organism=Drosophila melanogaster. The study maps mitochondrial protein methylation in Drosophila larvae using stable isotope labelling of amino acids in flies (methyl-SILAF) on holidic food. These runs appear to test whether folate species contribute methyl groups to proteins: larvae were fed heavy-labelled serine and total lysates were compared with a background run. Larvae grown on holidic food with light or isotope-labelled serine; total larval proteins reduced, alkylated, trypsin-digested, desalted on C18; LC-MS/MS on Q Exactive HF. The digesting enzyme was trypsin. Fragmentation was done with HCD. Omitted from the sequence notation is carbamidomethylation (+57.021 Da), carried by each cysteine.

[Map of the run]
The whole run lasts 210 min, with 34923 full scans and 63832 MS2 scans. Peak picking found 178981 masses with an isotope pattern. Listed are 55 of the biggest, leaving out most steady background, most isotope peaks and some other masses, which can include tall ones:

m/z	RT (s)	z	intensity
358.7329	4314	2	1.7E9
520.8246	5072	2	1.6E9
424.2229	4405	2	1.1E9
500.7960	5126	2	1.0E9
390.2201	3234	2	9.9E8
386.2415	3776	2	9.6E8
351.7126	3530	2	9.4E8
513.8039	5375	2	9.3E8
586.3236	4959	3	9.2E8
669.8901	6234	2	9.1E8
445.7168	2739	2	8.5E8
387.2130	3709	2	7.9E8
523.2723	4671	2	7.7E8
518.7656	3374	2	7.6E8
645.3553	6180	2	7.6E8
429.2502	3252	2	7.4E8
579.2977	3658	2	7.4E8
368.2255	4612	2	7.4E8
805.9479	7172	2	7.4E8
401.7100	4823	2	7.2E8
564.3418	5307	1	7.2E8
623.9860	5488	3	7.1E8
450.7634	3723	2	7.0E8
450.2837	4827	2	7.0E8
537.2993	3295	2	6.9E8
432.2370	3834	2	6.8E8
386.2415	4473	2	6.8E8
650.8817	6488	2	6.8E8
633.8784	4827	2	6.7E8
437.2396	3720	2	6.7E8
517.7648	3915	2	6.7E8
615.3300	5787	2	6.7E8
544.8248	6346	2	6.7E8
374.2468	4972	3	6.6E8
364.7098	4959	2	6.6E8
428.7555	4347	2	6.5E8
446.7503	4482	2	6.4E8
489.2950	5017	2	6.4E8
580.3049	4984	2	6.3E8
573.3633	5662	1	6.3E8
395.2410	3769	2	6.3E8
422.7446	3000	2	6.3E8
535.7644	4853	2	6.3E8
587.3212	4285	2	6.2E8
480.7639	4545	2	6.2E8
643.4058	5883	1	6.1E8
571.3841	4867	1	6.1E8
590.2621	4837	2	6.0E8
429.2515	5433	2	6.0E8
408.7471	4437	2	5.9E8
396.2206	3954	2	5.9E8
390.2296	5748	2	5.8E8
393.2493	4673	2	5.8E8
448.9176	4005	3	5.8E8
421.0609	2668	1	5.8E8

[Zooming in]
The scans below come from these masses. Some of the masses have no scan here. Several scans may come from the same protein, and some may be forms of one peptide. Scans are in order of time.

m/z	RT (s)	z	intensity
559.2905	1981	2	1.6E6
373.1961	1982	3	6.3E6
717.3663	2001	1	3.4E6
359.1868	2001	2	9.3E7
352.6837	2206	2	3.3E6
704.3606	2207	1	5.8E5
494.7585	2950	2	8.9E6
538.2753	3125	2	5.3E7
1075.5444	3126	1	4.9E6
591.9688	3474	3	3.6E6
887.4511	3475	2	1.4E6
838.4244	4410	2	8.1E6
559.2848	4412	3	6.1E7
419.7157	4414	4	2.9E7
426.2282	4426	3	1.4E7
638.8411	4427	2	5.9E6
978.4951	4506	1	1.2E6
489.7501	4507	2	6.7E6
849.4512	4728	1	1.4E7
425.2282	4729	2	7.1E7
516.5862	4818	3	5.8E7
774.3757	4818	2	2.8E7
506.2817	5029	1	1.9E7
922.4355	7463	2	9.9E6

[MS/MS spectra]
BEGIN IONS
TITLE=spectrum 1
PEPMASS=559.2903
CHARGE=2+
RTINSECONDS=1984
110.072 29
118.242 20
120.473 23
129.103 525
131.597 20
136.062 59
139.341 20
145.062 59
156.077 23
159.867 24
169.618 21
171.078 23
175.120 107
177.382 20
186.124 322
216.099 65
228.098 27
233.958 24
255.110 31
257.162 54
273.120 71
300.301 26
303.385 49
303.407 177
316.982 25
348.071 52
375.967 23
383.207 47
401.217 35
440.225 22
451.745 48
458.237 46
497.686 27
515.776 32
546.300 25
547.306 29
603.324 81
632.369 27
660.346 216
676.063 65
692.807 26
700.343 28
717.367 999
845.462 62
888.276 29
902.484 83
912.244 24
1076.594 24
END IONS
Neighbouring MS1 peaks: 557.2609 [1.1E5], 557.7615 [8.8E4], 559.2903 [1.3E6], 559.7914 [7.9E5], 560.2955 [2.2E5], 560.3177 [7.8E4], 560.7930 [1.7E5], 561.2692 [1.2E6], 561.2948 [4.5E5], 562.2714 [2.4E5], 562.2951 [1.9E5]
Fragment assignments: 175.120 y1 | 546.300 y6 | 603.324 y7 | 660.346 y8 | 717.367 y9 | 845.462 y10 | 902.484 y11 | 451.745 y11^2 | 515.776 y13^2 | 145.062 b2 | 216.099 b3 | 273.120 b4 | 401.217 b5 | 458.237 b6 | 700.343 y9-17 | 255.110 b4-18 | 383.207 b5-18 | 440.225 b6-18 | 186.124 internal-GK | 257.162 internal-AGK
Top hit: SGAGKGGGGGGSIR
Match probability: 99%

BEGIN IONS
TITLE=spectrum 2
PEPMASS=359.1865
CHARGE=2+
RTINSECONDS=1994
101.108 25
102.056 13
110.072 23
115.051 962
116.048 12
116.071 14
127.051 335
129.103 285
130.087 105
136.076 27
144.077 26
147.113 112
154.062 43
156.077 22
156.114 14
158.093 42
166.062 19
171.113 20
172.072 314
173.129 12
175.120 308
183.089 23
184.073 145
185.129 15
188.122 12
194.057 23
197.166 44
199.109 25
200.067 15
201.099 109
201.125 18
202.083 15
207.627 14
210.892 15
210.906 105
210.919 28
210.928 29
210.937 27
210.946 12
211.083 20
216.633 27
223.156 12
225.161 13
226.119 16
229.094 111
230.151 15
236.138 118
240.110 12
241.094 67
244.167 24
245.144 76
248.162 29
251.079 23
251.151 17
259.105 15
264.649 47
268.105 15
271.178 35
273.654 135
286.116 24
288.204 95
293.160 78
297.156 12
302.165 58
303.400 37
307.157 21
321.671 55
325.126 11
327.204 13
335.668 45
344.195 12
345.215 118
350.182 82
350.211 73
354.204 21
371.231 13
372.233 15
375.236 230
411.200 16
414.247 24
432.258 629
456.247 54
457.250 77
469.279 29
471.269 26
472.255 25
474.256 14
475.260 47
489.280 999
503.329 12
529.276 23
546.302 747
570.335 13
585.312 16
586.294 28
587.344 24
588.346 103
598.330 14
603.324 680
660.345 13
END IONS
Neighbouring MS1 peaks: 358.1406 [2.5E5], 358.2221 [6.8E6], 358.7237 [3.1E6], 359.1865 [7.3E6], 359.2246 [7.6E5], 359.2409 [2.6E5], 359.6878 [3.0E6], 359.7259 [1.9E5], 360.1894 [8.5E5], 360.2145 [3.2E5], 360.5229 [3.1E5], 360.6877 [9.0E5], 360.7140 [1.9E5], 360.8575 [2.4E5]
Compared with scan 1, this peptide measures about 400.21 Da lighter. Shared peaks include that scan's y1, y6, y7 and y8.
Fragment assignments: 175.120 y1 | 288.204 y2 | 375.236 y3 | 432.258 y4 | 216.633 y4^2 | 489.280 y5 | 245.144 y5^2 | 546.302 y6 | 273.654 y6^2 | 603.324 y7 | 302.165 y7^2 | 660.345 y8 | 115.051 b2 | 172.072 b3 | 229.094 b4 | 286.116 b5 | 158.093 y1-17 | 271.178 y2-17 | 414.247 y4-18 | 207.627 y4-18^2 | 471.269 y5-18 | 472.255 y5-17 | 236.138 y5-18^2 | 529.276 y6-17 | 264.649 y6-18^2 | 585.312 y7-18 | 586.294 y7-17 | 293.160 y7-18^2 | 321.671 y8-18^2 | 154.062 b3-18 | 211.083 b4-18 | 268.105 b5-18 | 325.126 b6-18 | 144.077 a3 | 201.099 a4 | 350.182 precursor-18^2 | 173.129 internal-SI-28 | 184.073 internal-GGS-18 | 201.125 internal-SI | 202.083 internal-GGS | 259.105 internal-GGGS
Top hit: GGGGGGSIR
Match probability: 99%

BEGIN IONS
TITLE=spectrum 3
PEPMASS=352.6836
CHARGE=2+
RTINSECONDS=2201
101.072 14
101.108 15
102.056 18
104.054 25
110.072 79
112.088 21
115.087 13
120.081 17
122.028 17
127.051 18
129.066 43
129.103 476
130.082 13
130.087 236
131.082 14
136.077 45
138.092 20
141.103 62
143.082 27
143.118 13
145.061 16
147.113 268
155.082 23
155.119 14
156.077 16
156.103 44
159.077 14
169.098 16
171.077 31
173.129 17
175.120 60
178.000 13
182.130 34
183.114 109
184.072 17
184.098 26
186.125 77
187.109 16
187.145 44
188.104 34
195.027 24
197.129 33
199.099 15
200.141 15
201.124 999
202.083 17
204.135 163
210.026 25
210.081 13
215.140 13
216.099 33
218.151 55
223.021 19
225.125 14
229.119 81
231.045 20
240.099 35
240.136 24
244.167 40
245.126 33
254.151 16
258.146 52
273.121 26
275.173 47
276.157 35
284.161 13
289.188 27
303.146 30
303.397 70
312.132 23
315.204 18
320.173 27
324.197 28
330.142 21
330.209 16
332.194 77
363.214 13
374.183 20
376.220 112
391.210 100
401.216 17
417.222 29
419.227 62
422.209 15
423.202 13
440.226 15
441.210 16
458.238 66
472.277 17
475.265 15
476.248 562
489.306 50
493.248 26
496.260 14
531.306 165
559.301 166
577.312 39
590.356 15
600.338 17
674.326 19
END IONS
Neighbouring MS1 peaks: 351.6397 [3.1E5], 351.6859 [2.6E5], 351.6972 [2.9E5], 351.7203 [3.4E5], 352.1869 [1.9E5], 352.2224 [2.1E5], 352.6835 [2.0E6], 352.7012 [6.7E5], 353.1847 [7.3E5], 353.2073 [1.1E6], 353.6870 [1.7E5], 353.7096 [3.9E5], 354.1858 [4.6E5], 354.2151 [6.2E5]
Fragment assignments: 147.113 y1 | 204.135 y2 | 275.173 y3 | 332.194 y4 | 419.227 y5 | 476.248 y6 | 229.119 b2 | 129.103 y1-18 | 130.087 y1-17 | 186.125 y2-18 | 187.109 y2-17 | 401.216 y5-18 | 458.238 y6-18 | 201.124 a2 | 258.146 a3 | 101.072 internal-GA-28 | 127.051 internal-GS-18 | 129.066 internal-GA | 145.061 internal-GS | 184.072 internal-GSG-18 | 202.083 internal-GSG | 216.099 internal-SGA | 273.121 internal-GSGA | 101.108 immonium K
Top hit: DLGSGAGK
Match probability: 99%

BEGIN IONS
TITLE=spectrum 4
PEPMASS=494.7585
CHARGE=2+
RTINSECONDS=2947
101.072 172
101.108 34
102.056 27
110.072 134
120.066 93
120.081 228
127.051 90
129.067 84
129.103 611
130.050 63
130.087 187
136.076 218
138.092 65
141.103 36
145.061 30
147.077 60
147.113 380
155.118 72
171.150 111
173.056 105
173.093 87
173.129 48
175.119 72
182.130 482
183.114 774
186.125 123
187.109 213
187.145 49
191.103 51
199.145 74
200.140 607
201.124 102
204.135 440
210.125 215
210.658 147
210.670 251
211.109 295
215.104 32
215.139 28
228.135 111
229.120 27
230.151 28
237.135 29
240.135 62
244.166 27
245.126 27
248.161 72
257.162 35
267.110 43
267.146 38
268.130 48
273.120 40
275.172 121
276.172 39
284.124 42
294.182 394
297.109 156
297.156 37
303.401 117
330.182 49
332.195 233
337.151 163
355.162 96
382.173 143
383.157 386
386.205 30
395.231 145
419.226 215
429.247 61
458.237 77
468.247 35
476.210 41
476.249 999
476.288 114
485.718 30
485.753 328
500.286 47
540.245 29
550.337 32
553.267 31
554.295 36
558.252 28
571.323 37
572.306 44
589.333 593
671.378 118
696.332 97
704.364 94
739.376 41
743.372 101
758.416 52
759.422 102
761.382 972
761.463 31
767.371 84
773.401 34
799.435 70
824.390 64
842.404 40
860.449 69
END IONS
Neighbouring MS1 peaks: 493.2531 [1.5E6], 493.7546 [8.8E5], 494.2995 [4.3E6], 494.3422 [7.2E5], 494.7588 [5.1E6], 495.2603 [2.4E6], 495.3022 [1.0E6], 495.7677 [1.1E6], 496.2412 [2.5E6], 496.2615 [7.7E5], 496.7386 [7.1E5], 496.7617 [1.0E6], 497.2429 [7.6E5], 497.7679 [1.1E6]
Against scan 3, the neutral mass is about 284.15 Da heavier. Recurring here: scan 3's y1, y2, y3, y4, y5 and y6.
Fragment assignments: 147.113 y1 | 204.135 y2 | 275.172 y3 | 332.195 y4 | 419.226 y5 | 476.249 y6 | 589.333 y7 | 704.364 y8 | 761.382 y9 | 860.449 y10 | 228.135 b2 | 842.404 b10 | 129.103 y1-18 | 130.087 y1-17 | 186.125 y2-18 | 187.109 y2-17 | 458.237 y6-18 | 571.323 y7-18 | 572.306 y7-17 | 743.372 y9-18 | 210.125 b2-18 | 211.109 b2-17 | 267.146 b3-18 | 268.130 b3-17 | 382.173 b4-18 | 383.157 b4-17 | 553.267 b6-17 | 696.332 b8-18 | 767.371 b9-18 | 824.390 b10-18 | 101.072 a1 | 200.140 a2 | 257.162 a3 | 485.753 precursor-18^2 | 127.051 internal-GS-18 | 129.067 internal-GA | 145.061 internal-GS | 173.056 internal-GD | 201.124 internal-DL-28 | 229.120 internal-DL | 273.120 internal-GSGA | 101.108 immonium K
Top hit: QVGDLGSGAGK
Match probability: 99%

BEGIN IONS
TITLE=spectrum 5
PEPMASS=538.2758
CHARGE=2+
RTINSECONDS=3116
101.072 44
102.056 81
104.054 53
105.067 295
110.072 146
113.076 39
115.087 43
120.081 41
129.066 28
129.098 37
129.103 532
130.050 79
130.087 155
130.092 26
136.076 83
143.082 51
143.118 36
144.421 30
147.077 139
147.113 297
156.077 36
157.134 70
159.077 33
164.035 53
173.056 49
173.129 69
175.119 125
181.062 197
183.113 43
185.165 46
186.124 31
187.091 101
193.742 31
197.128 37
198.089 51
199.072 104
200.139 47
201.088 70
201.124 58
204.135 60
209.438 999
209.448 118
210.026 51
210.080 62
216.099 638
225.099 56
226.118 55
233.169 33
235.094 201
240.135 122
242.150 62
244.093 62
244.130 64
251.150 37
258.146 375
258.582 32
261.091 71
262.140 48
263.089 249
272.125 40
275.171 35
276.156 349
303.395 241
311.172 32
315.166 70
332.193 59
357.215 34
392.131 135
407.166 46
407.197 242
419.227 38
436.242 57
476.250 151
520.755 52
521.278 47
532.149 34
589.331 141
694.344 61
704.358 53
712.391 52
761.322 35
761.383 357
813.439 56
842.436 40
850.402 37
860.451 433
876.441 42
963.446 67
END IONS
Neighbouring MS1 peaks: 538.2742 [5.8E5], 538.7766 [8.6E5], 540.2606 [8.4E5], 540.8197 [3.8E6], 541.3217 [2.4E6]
Against scan 4, the neutral mass is about 87.03 Da heavier. Recurring here: scan 4's y3, y4, y5, y6, y7, y8, y9 and y10. Shifted by that mass: scan 4's b2 to 315.166 (b3 here).
Fragment assignments: 147.113 y1 | 204.135 y2 | 275.171 y3 | 332.193 y4 | 419.227 y5 | 476.250 y6 | 589.331 y7 | 704.358 y8 | 761.383 y9 | 860.451 y10 | 216.099 b2 | 315.166 b3 | 129.103 y1-18 | 130.087 y1-17 | 186.124 y2-18 | 258.146 y3-17 | 842.436 y10-18 | 198.089 b2-18 | 199.072 b2-17 | 272.125 internal-VGD | 101.072 immonium Q
Top hit: SQVGDLGSGAGK
Match probability: 99%

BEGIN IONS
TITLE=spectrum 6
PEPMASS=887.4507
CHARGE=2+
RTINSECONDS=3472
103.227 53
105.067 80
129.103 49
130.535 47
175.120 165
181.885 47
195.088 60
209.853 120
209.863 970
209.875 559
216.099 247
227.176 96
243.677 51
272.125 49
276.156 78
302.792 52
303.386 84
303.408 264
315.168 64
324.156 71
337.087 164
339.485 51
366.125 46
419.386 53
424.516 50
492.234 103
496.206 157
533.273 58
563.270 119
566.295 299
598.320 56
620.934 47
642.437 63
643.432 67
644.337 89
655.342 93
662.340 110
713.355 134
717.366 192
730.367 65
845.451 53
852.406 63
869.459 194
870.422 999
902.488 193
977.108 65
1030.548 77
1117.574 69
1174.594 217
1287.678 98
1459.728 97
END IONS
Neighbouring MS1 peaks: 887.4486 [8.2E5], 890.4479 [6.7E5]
Compared with scan 1, the neutral mass is about 656.32 Da heavier. Recurring here: that scan's y1, y9 and y11.
Fragment assignments: 175.120 y1 | 717.366 y9 | 902.488 y11 | 1030.548 y13 | 1117.574 y14 | 1174.594 y15 | 1287.678 y16 | 1459.728 y18 | 730.367 y18^2 | 216.099 b2 | 315.168 b3 | 272.125 internal-VGD
Top hit: SQVGDLGSGAGKGGGGGGSIR
Match probability: 99%

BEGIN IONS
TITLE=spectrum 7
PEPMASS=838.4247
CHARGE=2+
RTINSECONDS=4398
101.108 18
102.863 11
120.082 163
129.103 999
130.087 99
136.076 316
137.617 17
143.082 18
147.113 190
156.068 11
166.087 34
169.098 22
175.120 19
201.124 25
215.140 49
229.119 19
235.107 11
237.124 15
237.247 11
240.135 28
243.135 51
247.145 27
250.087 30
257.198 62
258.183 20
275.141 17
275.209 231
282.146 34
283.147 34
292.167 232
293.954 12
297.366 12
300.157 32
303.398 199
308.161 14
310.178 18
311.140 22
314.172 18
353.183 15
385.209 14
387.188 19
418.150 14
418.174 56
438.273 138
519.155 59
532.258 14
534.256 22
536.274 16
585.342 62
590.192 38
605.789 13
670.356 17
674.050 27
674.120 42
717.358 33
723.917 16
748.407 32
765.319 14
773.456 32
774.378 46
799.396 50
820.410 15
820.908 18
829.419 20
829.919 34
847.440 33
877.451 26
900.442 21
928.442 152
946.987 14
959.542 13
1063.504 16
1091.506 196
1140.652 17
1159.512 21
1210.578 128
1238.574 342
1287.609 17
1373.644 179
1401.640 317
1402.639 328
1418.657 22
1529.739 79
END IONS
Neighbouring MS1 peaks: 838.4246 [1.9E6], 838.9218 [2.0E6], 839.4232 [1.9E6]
Fragment assignments: 147.113 y1 | 275.209 y2 | 438.273 y3 | 585.342 y4 | 748.407 y5 | 877.451 y6 | 717.358 y11^2 | 243.135 b2 | 314.172 b3 | 385.209 b4 | 670.356 b6 | 799.396 b7 | 928.442 b8 | 1091.506 b9 | 1238.574 b10 | 1401.640 b11 | 1529.739 b12 | 129.103 y1-18 | 130.087 y1-17 | 257.198 y2-18 | 258.183 y2-17 | 215.140 a2 | 900.442 a8 | 1063.504 a9 | 1210.578 a10 | 1373.644 a11 | 829.419 precursor-18^2 | 143.082 internal-AA | 283.147 internal-YF-28 | 292.167 internal-YK | 311.140 internal-YF | 101.108 immonium K | 120.082 immonium F | 136.076 immonium Y | 829.919 precursor-18^2 isotope | 1402.639 b11 isotope
Top hit: LEAAREEEYFYKK
Match probability: 99%

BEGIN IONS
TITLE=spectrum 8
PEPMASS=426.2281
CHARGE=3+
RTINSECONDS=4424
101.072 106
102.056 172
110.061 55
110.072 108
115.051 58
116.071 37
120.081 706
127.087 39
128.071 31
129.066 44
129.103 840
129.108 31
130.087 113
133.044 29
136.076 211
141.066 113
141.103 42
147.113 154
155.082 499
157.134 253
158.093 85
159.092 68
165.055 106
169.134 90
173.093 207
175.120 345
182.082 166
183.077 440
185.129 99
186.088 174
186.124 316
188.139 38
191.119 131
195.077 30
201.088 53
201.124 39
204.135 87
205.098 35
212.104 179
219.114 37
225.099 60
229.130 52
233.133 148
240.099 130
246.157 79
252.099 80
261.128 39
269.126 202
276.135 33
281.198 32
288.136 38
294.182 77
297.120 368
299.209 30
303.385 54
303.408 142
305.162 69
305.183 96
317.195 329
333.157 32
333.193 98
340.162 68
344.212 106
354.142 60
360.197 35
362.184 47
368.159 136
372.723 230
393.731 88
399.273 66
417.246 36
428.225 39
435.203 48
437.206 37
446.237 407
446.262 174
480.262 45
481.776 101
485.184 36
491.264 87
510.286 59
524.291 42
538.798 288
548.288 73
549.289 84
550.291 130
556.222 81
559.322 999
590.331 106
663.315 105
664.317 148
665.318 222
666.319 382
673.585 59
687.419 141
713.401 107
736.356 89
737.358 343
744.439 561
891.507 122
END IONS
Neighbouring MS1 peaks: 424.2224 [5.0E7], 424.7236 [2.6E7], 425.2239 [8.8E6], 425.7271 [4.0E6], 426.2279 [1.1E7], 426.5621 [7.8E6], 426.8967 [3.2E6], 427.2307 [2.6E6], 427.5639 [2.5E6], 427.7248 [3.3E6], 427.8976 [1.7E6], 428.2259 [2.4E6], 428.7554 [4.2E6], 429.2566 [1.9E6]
Fragment assignments: 175.120 y1 | 246.157 y2 | 317.195 y3 | 446.237 y4 | 559.322 y5 | 687.419 y6 | 344.212 y6^2 | 744.439 y7 | 372.723 y7^2 | 891.507 y8 | 446.262 y8^2 | 481.776 y9^2 | 510.286 y10^2 | 538.798 y11^2 | 201.088 b2 | 158.093 y1-17 | 229.130 y2-17 | 428.225 y4-18 | 183.077 b2-18 | 240.099 b3-18 | 297.120 b4-18 | 368.159 b5-18 | 102.056 a1 | 173.093 a2 | 101.072 internal-AG-28 | 115.051 internal-GG | 129.066 internal-AG | 186.088 internal-AGG | 186.124 internal-GK | 191.119 internal-AF-28 | 205.098 internal-FG | 219.114 internal-AF | 276.135 internal-GAF | 299.209 internal-GKL | 333.157 internal-GGAF | 333.193 internal-FGK | 120.081 immonium F
Top hit: EAGGAFGKLEAAR
Match probability: 99%

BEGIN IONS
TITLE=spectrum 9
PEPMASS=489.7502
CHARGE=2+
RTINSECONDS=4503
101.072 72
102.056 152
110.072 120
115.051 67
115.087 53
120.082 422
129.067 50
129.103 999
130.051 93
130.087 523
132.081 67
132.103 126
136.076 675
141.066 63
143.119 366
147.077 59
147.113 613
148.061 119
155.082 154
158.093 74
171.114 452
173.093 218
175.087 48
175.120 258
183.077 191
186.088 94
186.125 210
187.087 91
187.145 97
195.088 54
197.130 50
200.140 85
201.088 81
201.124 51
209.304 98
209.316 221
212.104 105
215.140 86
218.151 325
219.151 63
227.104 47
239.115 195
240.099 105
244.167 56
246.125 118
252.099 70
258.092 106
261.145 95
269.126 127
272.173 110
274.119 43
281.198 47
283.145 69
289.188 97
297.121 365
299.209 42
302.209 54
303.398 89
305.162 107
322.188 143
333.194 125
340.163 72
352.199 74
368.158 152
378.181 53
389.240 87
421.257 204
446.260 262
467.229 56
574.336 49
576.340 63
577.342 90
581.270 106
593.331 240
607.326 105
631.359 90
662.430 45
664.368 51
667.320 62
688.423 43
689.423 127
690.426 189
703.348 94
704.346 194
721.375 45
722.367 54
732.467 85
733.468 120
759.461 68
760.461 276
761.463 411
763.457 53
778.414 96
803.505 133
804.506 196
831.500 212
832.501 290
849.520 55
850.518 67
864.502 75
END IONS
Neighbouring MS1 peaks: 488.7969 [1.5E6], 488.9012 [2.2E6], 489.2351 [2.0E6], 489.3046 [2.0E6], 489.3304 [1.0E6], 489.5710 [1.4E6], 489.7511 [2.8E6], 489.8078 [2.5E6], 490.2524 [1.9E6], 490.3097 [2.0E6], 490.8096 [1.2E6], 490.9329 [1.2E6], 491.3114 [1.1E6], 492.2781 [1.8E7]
Compared with scan 8, this peptide measures about 298.18 Da lighter. Recurring here: that scan's b2. Shifted by that mass: scan 8's y4 to 148.061 (y1 here), y5 to 261.145 (y2 here), y6 to 389.240 (y3 here), y7 to 446.260 (y4 here), y8 to 593.331 (y5 here).
Fragment assignments: 148.061 y1 | 261.145 y2 | 389.240 y3 | 446.260 y4 | 593.331 y5 | 664.368 y6 | 778.414 y8 | 201.088 b2 | 130.051 y1-18 | 183.077 b2-18 | 240.099 b3-18 | 297.121 b4-18 | 368.158 b5-18 | 102.056 a1 | 173.093 a2 | 120.082 immonium F
Top hit: EAGGAFGKLE
Match probability: 99%

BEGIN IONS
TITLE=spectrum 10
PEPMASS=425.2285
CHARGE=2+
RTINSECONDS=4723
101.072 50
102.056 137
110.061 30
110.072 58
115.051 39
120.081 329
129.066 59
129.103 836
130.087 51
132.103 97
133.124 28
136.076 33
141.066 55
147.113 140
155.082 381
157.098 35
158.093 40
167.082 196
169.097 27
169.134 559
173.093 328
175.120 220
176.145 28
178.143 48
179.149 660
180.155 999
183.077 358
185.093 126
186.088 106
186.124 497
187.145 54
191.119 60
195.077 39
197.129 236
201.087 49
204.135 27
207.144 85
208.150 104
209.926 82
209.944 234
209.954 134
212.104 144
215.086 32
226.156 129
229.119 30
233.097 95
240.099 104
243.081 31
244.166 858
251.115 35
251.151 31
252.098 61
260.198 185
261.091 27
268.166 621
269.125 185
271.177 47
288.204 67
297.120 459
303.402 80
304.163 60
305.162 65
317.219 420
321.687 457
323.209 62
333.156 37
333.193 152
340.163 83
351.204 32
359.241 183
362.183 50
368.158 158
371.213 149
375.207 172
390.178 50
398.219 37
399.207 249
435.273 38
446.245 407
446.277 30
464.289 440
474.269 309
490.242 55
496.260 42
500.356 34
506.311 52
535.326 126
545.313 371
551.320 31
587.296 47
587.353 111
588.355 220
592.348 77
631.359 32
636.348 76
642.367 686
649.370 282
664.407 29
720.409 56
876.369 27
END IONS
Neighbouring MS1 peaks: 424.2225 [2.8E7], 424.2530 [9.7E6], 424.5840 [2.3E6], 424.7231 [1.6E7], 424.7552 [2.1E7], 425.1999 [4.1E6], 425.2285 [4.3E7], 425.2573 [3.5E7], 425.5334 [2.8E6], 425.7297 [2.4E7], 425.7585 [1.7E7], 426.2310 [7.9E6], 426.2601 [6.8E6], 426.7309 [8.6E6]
Against scan 9, the neutral mass is about 129.04 Da lighter. The peaks in common include scan 9's b2. Moved by the same mass: scan 9's y2 to 132.103 (y1 here), y3 to 260.198 (y2 here), y4 to 317.219 (y3 here), y5 to 464.289 (y4 here), y6 to 535.326 (y5 here).
Fragment assignments: 132.103 y1 | 260.198 y2 | 317.219 y3 | 464.289 y4 | 535.326 y5 | 268.166 y5^2 | 592.348 y6 | 649.370 y7 | 720.409 y8 | 201.087 b2 | 446.277 y4-18 | 183.077 b2-18 | 240.099 b3-18 | 297.120 b4-18 | 368.158 b5-18 | 102.056 a1 | 173.093 a2 | 186.088 internal-AGG | 333.156 internal-GGAF | 333.193 internal-FGK | 120.081 immonium F
Top hit: EAGGAFGKL
Match probability: 99%

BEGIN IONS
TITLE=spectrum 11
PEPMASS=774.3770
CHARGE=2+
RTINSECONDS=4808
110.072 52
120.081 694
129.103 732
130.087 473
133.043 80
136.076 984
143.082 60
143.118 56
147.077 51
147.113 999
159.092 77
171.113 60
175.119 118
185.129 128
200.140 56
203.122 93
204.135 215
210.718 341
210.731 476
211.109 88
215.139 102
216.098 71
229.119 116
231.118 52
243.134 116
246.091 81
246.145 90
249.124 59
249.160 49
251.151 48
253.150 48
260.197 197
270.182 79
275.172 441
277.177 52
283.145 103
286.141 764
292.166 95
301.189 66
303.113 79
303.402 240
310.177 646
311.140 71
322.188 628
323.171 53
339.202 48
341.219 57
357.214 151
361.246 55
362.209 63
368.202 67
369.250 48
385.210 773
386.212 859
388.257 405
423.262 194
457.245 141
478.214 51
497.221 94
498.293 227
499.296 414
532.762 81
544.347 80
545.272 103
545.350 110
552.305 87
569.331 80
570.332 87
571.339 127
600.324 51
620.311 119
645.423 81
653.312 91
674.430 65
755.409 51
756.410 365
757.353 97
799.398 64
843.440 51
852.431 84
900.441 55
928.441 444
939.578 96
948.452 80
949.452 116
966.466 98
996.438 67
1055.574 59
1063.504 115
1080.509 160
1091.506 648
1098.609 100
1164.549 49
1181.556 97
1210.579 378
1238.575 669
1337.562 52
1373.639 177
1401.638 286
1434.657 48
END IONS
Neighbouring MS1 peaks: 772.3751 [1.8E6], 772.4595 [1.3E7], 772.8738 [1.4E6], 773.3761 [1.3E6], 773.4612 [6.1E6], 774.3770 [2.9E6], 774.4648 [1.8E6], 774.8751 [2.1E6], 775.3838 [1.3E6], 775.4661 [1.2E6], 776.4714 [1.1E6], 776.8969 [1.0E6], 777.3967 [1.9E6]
Relative to scan 7, the neutral mass is about 128.10 Da lighter. Recurring here: that scan's b2, b4, b7, b8, b9, b10, b11 and y1. Moved by the same mass, divided by the ion's charge: scan 7's y3 to 310.177 (y2 here), y4 to 457.245 (y3 here), y5 to 620.311 (y4 here), y11^2 to 653.312 (y10^2 here).
Fragment assignments: 147.113 y1 | 310.177 y2 | 457.245 y3 | 620.311 y4 | 653.312 y10^2 | 1434.657 y11 | 243.134 b2 | 385.210 b4 | 799.398 b7 | 928.441 b8 | 1091.506 b9 | 1238.575 b10 | 1401.638 b11 | 129.103 y1-18 | 130.087 y1-17 | 292.166 y2-18 | 215.139 a2 | 357.214 a4 | 900.441 a8 | 1063.504 a9 | 1210.579 a10 | 1373.639 a11 | 120.081 immonium F | 136.076 immonium Y
Top hit: LEAAREEEYFYK
Match probability: 99%

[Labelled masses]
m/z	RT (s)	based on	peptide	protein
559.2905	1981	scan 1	SGAGKGGGGGGSIR	ATP synthase F1 subunit epsilon (Q0E8X8)
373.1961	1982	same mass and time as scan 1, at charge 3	SGAGKGGGGGGSIR	ATP synthase F1 subunit epsilon (Q0E8X8)
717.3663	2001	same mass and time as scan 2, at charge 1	GGGGGGSIR	ATP synthase F1 subunit epsilon (Q0E8X8)
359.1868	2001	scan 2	GGGGGGSIR	ATP synthase F1 subunit epsilon (Q0E8X8)
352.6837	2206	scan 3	DLGSGAGK	ATP synthase F1 subunit epsilon (Q0E8X8)
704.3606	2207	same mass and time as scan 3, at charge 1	DLGSGAGK	ATP synthase F1 subunit epsilon (Q0E8X8)
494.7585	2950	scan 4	QVGDLGSGAGK	ATP synthase F1 subunit epsilon (Q0E8X8)
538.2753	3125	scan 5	SQVGDLGSGAGK	ATP synthase F1 subunit epsilon (Q0E8X8)
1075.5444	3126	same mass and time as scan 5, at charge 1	SQVGDLGSGAGK	ATP synthase F1 subunit epsilon (Q0E8X8)
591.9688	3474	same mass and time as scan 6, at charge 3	SQVGDLGSGAGKGGGGGGSIR	ATP synthase F1 subunit epsilon (Q0E8X8)
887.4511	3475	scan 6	SQVGDLGSGAGKGGGGGGSIR	ATP synthase F1 subunit epsilon (Q0E8X8)
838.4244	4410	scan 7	LEAAREEEYFYKK	ATP synthase F1 subunit epsilon (Q0E8X8)
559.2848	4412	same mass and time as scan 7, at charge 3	LEAAREEEYFYKK	ATP synthase F1 subunit epsilon (Q0E8X8)
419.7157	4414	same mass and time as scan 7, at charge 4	LEAAREEEYFYKK	ATP synthase F1 subunit epsilon (Q0E8X8)
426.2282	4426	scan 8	EAGGAFGKLEAAR	ATP synthase F1 subunit epsilon (Q0E8X8)
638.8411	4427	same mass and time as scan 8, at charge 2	EAGGAFGKLEAAR	ATP synthase F1 subunit epsilon (Q0E8X8)
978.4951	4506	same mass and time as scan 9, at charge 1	EAGGAFGKLE	ATP synthase F1 subunit epsilon (Q0E8X8)
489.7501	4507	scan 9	EAGGAFGKLE	ATP synthase F1 subunit epsilon (Q0E8X8)
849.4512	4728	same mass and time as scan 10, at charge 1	EAGGAFGKL	ATP synthase F1 subunit epsilon (Q0E8X8)
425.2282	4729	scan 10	EAGGAFGKL	ATP synthase F1 subunit epsilon (Q0E8X8)
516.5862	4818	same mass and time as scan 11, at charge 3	LEAAREEEYFYK	ATP synthase F1 subunit epsilon (Q0E8X8)
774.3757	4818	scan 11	LEAAREEEYFYK	ATP synthase F1 subunit epsilon (Q0E8X8)
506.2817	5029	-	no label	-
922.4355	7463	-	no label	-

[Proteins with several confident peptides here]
- Scans 1, 2, 3, 4, 5, 6, 7, 8, 9, 10 and 11: 11 peptides of ATP synthase F1 subunit epsilon (BcDNA:RE33866, Q0E8X8). These scans cover residues 24-65 of its 107 residues.